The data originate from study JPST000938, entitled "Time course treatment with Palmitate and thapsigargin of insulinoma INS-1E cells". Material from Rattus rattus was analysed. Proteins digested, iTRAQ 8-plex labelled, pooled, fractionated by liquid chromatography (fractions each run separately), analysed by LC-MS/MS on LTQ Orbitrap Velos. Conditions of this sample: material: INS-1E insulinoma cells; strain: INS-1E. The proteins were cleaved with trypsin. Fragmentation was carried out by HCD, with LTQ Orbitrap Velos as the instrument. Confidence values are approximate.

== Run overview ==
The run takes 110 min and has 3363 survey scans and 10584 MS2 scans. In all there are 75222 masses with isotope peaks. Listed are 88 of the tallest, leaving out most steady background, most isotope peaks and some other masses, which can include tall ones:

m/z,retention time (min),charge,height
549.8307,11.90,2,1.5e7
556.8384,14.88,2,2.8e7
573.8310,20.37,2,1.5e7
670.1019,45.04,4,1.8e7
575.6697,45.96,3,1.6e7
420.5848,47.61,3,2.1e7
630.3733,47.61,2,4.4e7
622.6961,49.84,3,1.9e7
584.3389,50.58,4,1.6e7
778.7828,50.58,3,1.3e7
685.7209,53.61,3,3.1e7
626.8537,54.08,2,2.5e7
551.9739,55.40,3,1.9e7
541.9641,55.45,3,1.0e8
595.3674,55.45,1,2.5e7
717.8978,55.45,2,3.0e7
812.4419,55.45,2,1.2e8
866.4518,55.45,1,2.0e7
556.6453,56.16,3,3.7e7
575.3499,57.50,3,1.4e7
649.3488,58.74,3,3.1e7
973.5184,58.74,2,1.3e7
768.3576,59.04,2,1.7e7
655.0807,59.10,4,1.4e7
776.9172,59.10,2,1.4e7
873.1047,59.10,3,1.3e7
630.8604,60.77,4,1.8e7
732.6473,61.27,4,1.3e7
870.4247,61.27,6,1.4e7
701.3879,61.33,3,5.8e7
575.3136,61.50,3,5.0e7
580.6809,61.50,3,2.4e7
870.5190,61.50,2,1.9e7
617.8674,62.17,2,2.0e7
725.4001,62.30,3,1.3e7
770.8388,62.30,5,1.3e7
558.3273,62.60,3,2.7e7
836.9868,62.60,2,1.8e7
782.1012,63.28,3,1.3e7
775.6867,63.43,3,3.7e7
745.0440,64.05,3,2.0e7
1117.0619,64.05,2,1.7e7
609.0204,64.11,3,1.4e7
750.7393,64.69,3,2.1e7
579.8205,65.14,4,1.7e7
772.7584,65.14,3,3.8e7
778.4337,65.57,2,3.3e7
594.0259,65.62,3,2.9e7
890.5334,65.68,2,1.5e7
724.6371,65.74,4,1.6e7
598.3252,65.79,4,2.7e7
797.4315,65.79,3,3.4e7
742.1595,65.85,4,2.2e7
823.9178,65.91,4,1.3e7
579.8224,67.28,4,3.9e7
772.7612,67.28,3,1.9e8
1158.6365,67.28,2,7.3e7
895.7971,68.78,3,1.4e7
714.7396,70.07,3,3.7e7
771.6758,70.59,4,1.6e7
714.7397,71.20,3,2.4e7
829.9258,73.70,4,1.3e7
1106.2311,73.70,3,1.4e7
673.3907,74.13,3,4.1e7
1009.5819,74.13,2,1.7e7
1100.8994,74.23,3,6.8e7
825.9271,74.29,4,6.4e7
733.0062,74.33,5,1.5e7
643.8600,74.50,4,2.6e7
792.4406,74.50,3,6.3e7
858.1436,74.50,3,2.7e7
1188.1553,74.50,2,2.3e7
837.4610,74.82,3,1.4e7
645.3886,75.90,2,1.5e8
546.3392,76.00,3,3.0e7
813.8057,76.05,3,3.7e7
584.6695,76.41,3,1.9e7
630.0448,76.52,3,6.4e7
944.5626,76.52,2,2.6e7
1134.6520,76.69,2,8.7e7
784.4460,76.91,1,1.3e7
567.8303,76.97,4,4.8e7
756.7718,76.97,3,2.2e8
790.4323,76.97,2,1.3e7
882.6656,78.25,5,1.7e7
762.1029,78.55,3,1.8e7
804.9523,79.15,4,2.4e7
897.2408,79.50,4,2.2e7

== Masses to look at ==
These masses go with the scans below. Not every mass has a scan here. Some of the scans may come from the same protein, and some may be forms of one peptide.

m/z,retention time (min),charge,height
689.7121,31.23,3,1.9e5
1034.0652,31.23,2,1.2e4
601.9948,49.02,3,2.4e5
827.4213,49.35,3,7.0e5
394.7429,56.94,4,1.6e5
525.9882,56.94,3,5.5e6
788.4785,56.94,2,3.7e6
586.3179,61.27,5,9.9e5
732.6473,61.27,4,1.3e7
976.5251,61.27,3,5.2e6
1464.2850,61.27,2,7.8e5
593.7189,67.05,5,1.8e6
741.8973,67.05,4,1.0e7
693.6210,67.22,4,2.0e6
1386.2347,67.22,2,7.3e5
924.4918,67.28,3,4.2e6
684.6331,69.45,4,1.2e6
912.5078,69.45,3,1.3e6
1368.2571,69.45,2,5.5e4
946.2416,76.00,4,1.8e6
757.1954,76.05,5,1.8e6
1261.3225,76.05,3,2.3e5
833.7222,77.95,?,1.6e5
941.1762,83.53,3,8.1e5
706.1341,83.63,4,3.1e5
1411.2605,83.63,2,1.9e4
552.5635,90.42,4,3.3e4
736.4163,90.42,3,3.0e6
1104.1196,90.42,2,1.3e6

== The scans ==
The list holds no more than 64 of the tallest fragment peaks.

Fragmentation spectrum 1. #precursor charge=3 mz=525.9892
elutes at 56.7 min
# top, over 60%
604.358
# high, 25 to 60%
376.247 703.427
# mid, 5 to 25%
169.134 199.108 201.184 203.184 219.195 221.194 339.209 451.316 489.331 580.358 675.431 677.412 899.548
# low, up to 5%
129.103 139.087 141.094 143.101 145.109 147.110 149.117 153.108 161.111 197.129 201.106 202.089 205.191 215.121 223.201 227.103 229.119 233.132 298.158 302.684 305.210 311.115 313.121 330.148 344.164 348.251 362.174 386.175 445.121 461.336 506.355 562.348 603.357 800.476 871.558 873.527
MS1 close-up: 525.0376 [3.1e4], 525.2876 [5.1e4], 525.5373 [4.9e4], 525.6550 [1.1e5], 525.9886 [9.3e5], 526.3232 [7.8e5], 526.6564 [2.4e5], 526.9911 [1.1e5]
What each peak is: internal VP-CO 169.134; internal VP 197.129; internal PE-CO 199.108; internal PE 227.103; internal LD 229.119; whole tag 305.210; y3++ 339.209; a1 348.251; b1 376.247; y1 451.316; a2 461.336; b2 489.331; y2-H2O 562.348; y2 580.358; b3 604.358; a4 675.431; y3 677.412; b4 703.427; b5 800.476; a6 871.558; y5 873.527; b6 899.548
Hits:
* [iTRAQ8plex]-ALDVPVPEK[iTRAQ8plex], probability 0.99

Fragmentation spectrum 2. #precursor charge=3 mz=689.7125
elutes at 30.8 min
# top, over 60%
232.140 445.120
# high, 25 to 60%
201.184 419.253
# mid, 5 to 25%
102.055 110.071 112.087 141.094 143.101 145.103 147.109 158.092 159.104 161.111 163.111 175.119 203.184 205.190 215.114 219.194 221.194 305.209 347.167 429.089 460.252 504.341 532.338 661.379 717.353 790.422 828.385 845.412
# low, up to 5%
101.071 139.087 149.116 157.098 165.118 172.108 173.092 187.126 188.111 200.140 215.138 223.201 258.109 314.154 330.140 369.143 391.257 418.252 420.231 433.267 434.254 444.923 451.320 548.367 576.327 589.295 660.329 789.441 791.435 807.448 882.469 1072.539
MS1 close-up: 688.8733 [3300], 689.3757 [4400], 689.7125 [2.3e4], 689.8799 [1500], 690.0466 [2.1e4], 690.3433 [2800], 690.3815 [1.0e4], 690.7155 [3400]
What each peak is: imm Q 101.071; imm E 102.055; imm R-NH3 112.087; y1-NH3 158.092; y1 175.119; y2-NH3 215.114; y2 232.140; internal GAE 258.109; whole tag 305.209; y3-NH3 330.140; y3 347.167; a1 391.257; b1 419.253; y4 460.252; a2 504.341; b2 532.338; y5 589.295; y6 660.329; b3 661.379; y7 717.353; b4 790.422; b4 M+1 791.435; y8-NH3 828.385; y8 845.412
Hits:
* [iTRAQ8plex]-NLEEK[iTRAQ8plex]QGAEIDGR, probability 0.99

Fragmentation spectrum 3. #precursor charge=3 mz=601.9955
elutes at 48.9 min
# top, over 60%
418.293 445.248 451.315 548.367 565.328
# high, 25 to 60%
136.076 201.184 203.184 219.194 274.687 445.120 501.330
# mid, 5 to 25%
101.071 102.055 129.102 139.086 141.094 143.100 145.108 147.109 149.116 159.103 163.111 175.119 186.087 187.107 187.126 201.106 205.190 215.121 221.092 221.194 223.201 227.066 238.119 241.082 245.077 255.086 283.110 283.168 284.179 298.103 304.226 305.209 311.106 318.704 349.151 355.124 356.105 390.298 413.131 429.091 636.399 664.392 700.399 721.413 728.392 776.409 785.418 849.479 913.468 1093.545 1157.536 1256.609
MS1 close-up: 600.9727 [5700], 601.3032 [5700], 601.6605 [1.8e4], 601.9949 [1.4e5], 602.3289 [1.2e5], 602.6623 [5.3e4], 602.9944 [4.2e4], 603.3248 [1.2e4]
What each peak is: imm Q 101.071; imm E 102.055; imm Y 136.076; internal GQ 186.087; internal YG 221.092; internal ED-H2O 227.066; internal ED 245.077; y2++ 274.687; internal M[Oxidation]Y-CO 283.110; whole tag 305.209; internal M[Oxidation]Y 311.106; internal YGQ 349.151; a1 390.298; b1 418.293; y1 451.315; b2-CH4SO 501.330; y2 548.367; b2 565.328; b3-CH4SO 664.392; a3 700.399; b4-CH4SO 721.413; b3 728.392; b4 785.418; b5-CH4SO 849.479; b5 913.468; b7-CH4SO 1093.545; b7 1157.536; b8 1256.609
Hits:
* [iTRAQ8plex]-LM[Oxidation]YGQEDVPK[iTRAQ8plex], probability 0.99

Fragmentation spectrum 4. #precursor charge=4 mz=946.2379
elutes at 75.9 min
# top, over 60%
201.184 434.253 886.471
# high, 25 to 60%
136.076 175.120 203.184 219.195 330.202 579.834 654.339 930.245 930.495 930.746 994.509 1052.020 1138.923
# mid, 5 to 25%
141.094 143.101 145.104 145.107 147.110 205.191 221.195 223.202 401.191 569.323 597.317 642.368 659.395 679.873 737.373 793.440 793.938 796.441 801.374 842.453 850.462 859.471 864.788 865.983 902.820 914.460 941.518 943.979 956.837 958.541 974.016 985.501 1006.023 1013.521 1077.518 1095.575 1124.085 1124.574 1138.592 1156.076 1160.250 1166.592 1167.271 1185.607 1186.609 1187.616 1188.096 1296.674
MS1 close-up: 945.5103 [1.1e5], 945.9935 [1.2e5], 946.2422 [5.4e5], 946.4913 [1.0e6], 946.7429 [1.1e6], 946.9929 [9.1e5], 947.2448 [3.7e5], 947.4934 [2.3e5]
What each peak is: imm Y 136.076; y1 175.120; y6++ 330.202; b1 434.253; a2 569.323; y11++ 579.834; b2 597.317; y6-NH3 642.368; b3 654.339; y6 659.395; y13++ 679.873; b4-CH4SO 737.373; y15++ 793.440; y15++ M+1 793.938; b4 801.374; y8-NH3 842.453; b5-CH4SO 850.462; y8 859.471; y22+++ 864.788; y17++ 886.471; b5 914.460; parent-CH4SO++++ 930.245; parent-CH4SO++++ M+1 930.495; parent-CH4SO++++ M+2 930.746; y9-NH3 941.518; y18++ 943.979; y24+++ 956.837; y9 958.541; y19-H2O++ 985.501; y19++ 994.509; b12++ 1006.023; b6-CH4SO 1013.521; y20++ 1052.020; b6 1077.518; b15++ 1156.076; y22++ 1296.674
Hits:
* [iTRAQ8plex]-EYGM[Oxidation]IYLGK[iTRAQ8plex]DTN[Deamidated]GENIAESLVAEGLASRR, probability 0.99

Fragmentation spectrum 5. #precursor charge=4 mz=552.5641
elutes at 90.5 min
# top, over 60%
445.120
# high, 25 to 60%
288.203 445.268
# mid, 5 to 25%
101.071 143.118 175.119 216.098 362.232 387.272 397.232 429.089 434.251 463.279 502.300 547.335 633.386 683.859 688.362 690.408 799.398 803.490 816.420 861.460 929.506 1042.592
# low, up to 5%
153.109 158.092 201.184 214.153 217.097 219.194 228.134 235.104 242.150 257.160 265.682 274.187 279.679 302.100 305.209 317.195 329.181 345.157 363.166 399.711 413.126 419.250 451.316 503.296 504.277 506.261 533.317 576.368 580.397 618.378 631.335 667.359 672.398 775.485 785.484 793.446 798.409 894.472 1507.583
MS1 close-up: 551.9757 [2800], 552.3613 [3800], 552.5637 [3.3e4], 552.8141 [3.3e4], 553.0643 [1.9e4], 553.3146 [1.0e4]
What each peak is: imm Q 101.071; y1-NH3 158.092; y1 175.119; internal QI-CO 214.153; internal SQ 216.098; internal FS-H2O 217.097; internal LGG 228.134; internal FS 235.104; internal QI 242.150; y2-NH3 257.160; y2 274.187; internal GED 302.100; whole tag 305.209; internal SQI 329.181; internal FSQ-H2O 345.157; b1 362.232; internal FSQ 363.166; y3 387.272; y7-H2O++ 399.711; b2-H2O 445.268; b2 463.279; y4 502.300; y4 M+1 503.296; b3 576.368; y5 631.335; b4 633.386; b5-H2O 672.398; y6 688.362; b5 690.408; b6-H2O 785.484; y7-H2O 798.409; y7-NH3 799.398; b6 803.490; y7 816.420; y8 929.506; y9 1042.592
Hits:
* [iTRAQ8plex]-GTLGGLFSQILQGEDIVR, probability 0.99

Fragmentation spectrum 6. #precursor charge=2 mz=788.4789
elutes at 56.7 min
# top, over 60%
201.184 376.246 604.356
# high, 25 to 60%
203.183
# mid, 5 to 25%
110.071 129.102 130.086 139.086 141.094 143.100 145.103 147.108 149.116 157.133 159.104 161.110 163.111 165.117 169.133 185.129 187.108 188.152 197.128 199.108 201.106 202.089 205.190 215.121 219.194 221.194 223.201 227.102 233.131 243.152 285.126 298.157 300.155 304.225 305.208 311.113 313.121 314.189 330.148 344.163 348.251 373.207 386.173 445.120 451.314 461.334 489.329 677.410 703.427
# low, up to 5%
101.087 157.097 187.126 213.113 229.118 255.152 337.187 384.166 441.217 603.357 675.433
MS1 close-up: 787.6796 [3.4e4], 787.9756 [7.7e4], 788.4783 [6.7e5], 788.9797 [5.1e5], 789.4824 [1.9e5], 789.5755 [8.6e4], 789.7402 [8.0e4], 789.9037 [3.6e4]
Same neutral mass as scan 1, at another charge and at about the same time. The peaks in common include scan 1's b1, b2, b3, b4, y1 and y3.
What each peak is: whole tag 305.208; a1 348.251; b1 376.246; y1 451.314; a2 461.334; b2 489.329; b3 604.356; a4 675.433; y3 677.410; b4 703.427
Hits:
* [iTRAQ8plex]-ALDVPVPEK[iTRAQ8plex], probability 0.99

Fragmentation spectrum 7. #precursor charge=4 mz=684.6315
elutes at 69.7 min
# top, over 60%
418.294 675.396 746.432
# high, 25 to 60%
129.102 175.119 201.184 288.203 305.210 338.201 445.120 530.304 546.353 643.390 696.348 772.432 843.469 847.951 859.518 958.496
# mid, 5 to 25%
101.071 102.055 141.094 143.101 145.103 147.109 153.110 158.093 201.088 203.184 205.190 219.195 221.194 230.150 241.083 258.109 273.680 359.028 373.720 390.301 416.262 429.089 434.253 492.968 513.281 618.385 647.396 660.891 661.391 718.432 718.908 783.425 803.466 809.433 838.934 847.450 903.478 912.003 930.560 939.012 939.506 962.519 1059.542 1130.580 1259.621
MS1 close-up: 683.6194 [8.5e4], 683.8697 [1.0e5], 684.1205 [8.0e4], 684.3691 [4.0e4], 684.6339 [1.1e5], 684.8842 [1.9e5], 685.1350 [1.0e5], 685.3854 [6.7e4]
What each peak is: imm Q 101.071; imm E 102.055; y1-NH3 158.093; y1 175.119; internal EA 201.088; internal QE 258.109; y2 288.203; whole tag 305.210; a1 390.301; y3 416.262; b1 418.294; y4-NH3 513.281; y4 530.304; b2 546.353; internal ANK[iTRAQ8plex] 618.385; y5 643.390; a3 647.396; b3 675.396; a4 718.432; b4 746.432; y6 772.432; b9++ 803.466; y7 843.469; b5 859.518; y13++ 903.478; b6 930.560; y14++ 939.012; y14++ M+1 939.506; y8 958.496; y9 1059.542; y10 1130.580; y11 1259.621
Hits:
* [iTRAQ8plex]-LQEALANK[iTRAQ8plex]EATDAELNQLR, probability 0.99

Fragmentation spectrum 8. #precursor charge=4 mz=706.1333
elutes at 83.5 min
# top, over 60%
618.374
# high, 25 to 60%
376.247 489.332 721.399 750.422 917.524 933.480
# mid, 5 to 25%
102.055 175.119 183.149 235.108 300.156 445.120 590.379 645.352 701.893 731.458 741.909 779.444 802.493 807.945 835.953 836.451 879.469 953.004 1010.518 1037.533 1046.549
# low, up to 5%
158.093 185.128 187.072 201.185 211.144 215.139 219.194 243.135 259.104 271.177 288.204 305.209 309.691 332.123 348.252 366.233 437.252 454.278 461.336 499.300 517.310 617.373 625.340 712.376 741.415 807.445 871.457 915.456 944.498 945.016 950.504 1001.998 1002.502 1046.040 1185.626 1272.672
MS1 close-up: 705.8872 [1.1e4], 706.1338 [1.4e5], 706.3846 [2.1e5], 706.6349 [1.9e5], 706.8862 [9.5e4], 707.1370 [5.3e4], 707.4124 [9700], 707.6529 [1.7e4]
What each peak is: imm E 102.055; y1-NH3 158.093; y1 175.119; internal PL-CO 183.149; internal IA 185.128; internal AD 187.072; internal PL 211.144; internal LE-CO 215.139; internal FS 235.108; internal LE 243.135; internal SGN 259.104; y2-NH3 271.177; y2 288.204; internal IAD 300.156; whole tag 305.209; a1 348.252; b1 376.247; internal PLSR 454.278; a2 461.336; b2 489.332; y4-H2O 499.300; y4 517.310; a3 590.379; b3 618.374; y11++ 645.352; y12++ 701.893; y6 721.399; b4 731.458; y13-H2O++ 741.415; y13-NH3++ 741.909; y13++ 750.422; b5 802.493; y14++ 807.445; y14++ M+1 807.945; y15++ 835.953; y15++ M+1 836.451; y16++ 879.469; b6 917.524; y8 933.480; y17-NH3++ 944.498; b15++ 945.016; y17++ 953.004; y18-NH3++ 1001.998; y18-NH3++ M+1 1002.502; y18++ 1010.518; y19-NH3++ 1037.533; y19++ 1046.040; y10-NH3 1185.626; y11-NH3 1272.672
Hits:
* [iTRAQ8plex]-ALEIADFSGNPLSRLPDGFTQLR, probability 0.99

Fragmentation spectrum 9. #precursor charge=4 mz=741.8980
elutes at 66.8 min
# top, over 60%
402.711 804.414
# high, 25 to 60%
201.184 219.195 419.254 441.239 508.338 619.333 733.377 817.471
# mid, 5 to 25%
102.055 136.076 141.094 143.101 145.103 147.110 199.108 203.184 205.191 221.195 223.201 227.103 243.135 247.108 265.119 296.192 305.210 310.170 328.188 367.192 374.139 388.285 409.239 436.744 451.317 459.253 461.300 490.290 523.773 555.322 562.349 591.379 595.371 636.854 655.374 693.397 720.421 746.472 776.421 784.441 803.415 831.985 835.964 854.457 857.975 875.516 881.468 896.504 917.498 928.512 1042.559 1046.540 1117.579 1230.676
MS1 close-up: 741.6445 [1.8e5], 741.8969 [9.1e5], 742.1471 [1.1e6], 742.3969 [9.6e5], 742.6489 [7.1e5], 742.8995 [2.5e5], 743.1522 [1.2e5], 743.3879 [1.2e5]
What each peak is: imm E 102.055; imm Y 136.076; internal EP-CO 199.108; internal EP 227.103; internal IE 243.135; y3-CH4SO++ 296.192; whole tag 305.210; y3++ 328.188; internal PEM[Oxidation] 374.139; y5-CH4SO++ 409.239; b1 419.254; y5++ 441.239; y1 451.317; b2 490.290; y2 508.338; internal K[iTRAQ8plex]E 562.349; y3-CH4SO 591.379; b3 619.333; y3 655.374; y4-CH4SO 720.421; b4 733.377; internal EALK[iTRAQ8plex] 746.472; a5 776.421; b5 804.414; y5-CH4SO 817.471; b10++ 831.985; internal K[iTRAQ8plex]EYE 854.457; y5 881.468; b11++ 896.504; b6 917.498; b13++ 1042.559; b7 1046.540; b8 1117.579
Hits:
* [iTRAQ8plex]-NAENAIEALK[iTRAQ8plex]EYEPEM[Oxidation]GK[iTRAQ8plex], probability 0.99

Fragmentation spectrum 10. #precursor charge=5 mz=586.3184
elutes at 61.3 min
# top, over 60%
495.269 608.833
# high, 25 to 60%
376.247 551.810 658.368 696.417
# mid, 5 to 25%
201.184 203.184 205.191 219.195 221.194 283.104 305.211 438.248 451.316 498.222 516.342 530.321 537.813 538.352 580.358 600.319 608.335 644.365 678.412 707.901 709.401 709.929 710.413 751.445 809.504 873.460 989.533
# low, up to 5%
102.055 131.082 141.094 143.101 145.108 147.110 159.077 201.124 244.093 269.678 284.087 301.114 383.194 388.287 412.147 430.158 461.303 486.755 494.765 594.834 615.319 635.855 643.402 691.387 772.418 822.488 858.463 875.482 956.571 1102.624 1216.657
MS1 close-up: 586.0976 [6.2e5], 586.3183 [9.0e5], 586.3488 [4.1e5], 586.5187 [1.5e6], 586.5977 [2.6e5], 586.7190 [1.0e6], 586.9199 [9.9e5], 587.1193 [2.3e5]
What each peak is: imm E 102.055; internal SA-CO 131.082; internal SA 159.077; internal IS 201.124; internal NE 244.093; y2++ 269.678; internal EGN-H2O 283.104; internal EGN 301.114; whole tag 305.211; internal EGNE 430.158; b5++ 438.248; y1 451.316; b6-NH3++ 486.755; b6++ 495.269; y2 538.352; b7++ 551.810; b8-NH3++ 600.319; b8++ 608.833; b9++ 658.368; y4-H2O 678.412; y4 696.417; b10++ 707.901; b11++ 772.418; y5 809.504; b5-NH3 858.463; b5 875.482; y6 956.571; b6 989.533; b7 1102.624; b8 1216.657
Hits:
* [iTRAQ8plex]-RLGEDNINVVEGNEQFISASK[iTRAQ8plex], probability 0.99

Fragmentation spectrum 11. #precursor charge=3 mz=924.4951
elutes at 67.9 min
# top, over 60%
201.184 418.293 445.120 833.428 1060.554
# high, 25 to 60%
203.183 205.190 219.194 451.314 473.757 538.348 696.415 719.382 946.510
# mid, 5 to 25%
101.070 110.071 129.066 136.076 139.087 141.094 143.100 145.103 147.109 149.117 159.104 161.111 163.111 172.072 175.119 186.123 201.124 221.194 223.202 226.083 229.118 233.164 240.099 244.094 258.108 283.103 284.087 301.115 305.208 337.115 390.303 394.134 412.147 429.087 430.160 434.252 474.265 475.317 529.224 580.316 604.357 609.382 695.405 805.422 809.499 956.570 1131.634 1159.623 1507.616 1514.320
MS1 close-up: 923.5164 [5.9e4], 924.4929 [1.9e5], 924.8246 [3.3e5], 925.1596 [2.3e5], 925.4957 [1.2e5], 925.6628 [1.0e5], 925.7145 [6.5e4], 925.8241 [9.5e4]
Against scan 10, this peptide measures about 156.09 Da lighter. The peaks in common include scan 10's y1, y2, y4, y5 and y6. Moved by the same mass: that scan's b5 to 719.382 (b4 here), b6 to 833.428 (b5 here), b8 to 1060.554 (b7 here).
What each peak is: imm Q 101.070; internal GN 172.072; internal IS 201.124; internal NE-H2O 226.083; internal VE 229.118; internal EQ-H2O 240.099; internal NE 244.094; internal EQ 258.108; internal EGN-H2O 283.103; internal EGN 301.115; whole tag 305.208; a1 390.303; b1 418.293; internal EGNE 430.160; y1 451.314; b2 475.317; y2 538.348; b3 604.357; y3 609.382; y4 696.415; b4 719.382; a5 805.422; y5 809.499; b5 833.428; b6 946.510; y6 956.570; b7 1060.554; a8 1131.634; b8 1159.623
Hits:
* [iTRAQ8plex]-LGEDNINVVEGNEQFISASK[iTRAQ8plex], probability 0.99

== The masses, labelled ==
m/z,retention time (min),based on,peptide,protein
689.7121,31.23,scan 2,[iTRAQ8plex]-NLEEK[iTRAQ8plex]QGAEIDGR,Ncl
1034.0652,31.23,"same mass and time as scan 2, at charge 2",[iTRAQ8plex]-NLEEK[iTRAQ8plex]QGAEIDGR,Ncl
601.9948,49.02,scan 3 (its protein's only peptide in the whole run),[iTRAQ8plex]-LM[Oxidation]YGQEDVPK[iTRAQ8plex],Mrpl45 (rests on one peptide)
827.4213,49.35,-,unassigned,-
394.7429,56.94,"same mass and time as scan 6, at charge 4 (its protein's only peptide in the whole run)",[iTRAQ8plex]-ALDVPVPEK[iTRAQ8plex],Fsd1l (rests on one peptide)
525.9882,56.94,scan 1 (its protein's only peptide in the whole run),[iTRAQ8plex]-ALDVPVPEK[iTRAQ8plex],Fsd1l (rests on one peptide)
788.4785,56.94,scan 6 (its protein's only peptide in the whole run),[iTRAQ8plex]-ALDVPVPEK[iTRAQ8plex],Fsd1l (rests on one peptide)
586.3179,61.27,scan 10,[iTRAQ8plex]-RLGEDNINVVEGNEQFISASK[iTRAQ8plex],"PRSS1 of Bos taurus, a contaminant"
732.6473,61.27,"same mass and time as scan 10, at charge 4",[iTRAQ8plex]-RLGEDNINVVEGNEQFISASK[iTRAQ8plex],"PRSS1 of Bos taurus, a contaminant"
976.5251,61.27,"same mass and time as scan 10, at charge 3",[iTRAQ8plex]-RLGEDNINVVEGNEQFISASK[iTRAQ8plex],"PRSS1 of Bos taurus, a contaminant"
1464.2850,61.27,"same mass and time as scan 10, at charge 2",[iTRAQ8plex]-RLGEDNINVVEGNEQFISASK[iTRAQ8plex],"PRSS1 of Bos taurus, a contaminant"
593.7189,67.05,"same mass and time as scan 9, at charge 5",[iTRAQ8plex]-NAENAIEALK[iTRAQ8plex]EYEPEM[Oxidation]GK[iTRAQ8plex],Atp2a2 (or a close relative)
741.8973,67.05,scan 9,[iTRAQ8plex]-NAENAIEALK[iTRAQ8plex]EYEPEM[Oxidation]GK[iTRAQ8plex],Atp2a2 (or a close relative)
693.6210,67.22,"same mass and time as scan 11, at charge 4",[iTRAQ8plex]-LGEDNINVVEGNEQFISASK[iTRAQ8plex],"PRSS1 of Bos taurus, a contaminant"
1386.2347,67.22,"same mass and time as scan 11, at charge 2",[iTRAQ8plex]-LGEDNINVVEGNEQFISASK[iTRAQ8plex],"PRSS1 of Bos taurus, a contaminant"
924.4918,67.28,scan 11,[iTRAQ8plex]-LGEDNINVVEGNEQFISASK[iTRAQ8plex],"PRSS1 of Bos taurus, a contaminant"
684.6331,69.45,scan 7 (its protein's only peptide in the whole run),[iTRAQ8plex]-LQEALANK[iTRAQ8plex]EATDAELNQLR,Golga3 (rests on one peptide)
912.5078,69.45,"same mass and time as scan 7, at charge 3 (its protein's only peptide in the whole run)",[iTRAQ8plex]-LQEALANK[iTRAQ8plex]EATDAELNQLR,Golga3 (rests on one peptide)
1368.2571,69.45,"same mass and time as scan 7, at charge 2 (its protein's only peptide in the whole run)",[iTRAQ8plex]-LQEALANK[iTRAQ8plex]EATDAELNQLR,Golga3 (rests on one peptide)
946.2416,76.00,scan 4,[iTRAQ8plex]-EYGM[Oxidation]IYLGK[iTRAQ8plex]DTN[Deamidated]GENIAESLVAEGLASRR,Snd1
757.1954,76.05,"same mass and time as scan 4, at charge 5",[iTRAQ8plex]-EYGM[Oxidation]IYLGK[iTRAQ8plex]DTN[Deamidated]GENIAESLVAEGLASRR,Snd1
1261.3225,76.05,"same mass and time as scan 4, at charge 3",[iTRAQ8plex]-EYGM[Oxidation]IYLGK[iTRAQ8plex]DTN[Deamidated]GENIAESLVAEGLASRR,Snd1
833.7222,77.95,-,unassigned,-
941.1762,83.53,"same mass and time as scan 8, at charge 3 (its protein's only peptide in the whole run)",[iTRAQ8plex]-ALEIADFSGNPLSRLPDGFTQLR,Scrib (rests on one peptide)
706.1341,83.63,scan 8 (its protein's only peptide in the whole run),[iTRAQ8plex]-ALEIADFSGNPLSRLPDGFTQLR,Scrib (rests on one peptide)
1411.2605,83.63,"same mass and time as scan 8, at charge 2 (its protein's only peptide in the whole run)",[iTRAQ8plex]-ALEIADFSGNPLSRLPDGFTQLR,Scrib (rests on one peptide)
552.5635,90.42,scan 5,[iTRAQ8plex]-GTLGGLFSQILQGEDIVR,Api5
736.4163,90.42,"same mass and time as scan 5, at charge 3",[iTRAQ8plex]-GTLGGLFSQILQGEDIVR,Api5
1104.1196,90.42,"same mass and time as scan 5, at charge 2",[iTRAQ8plex]-GTLGGLFSQILQGEDIVR,Api5

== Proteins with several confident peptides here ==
- Scans 10 and 11: 2 peptides of Serine protease 1 (PRSS1, P00760, Bos taurus), a common contaminant. These scans cover residues 72-92 of its 246 residues.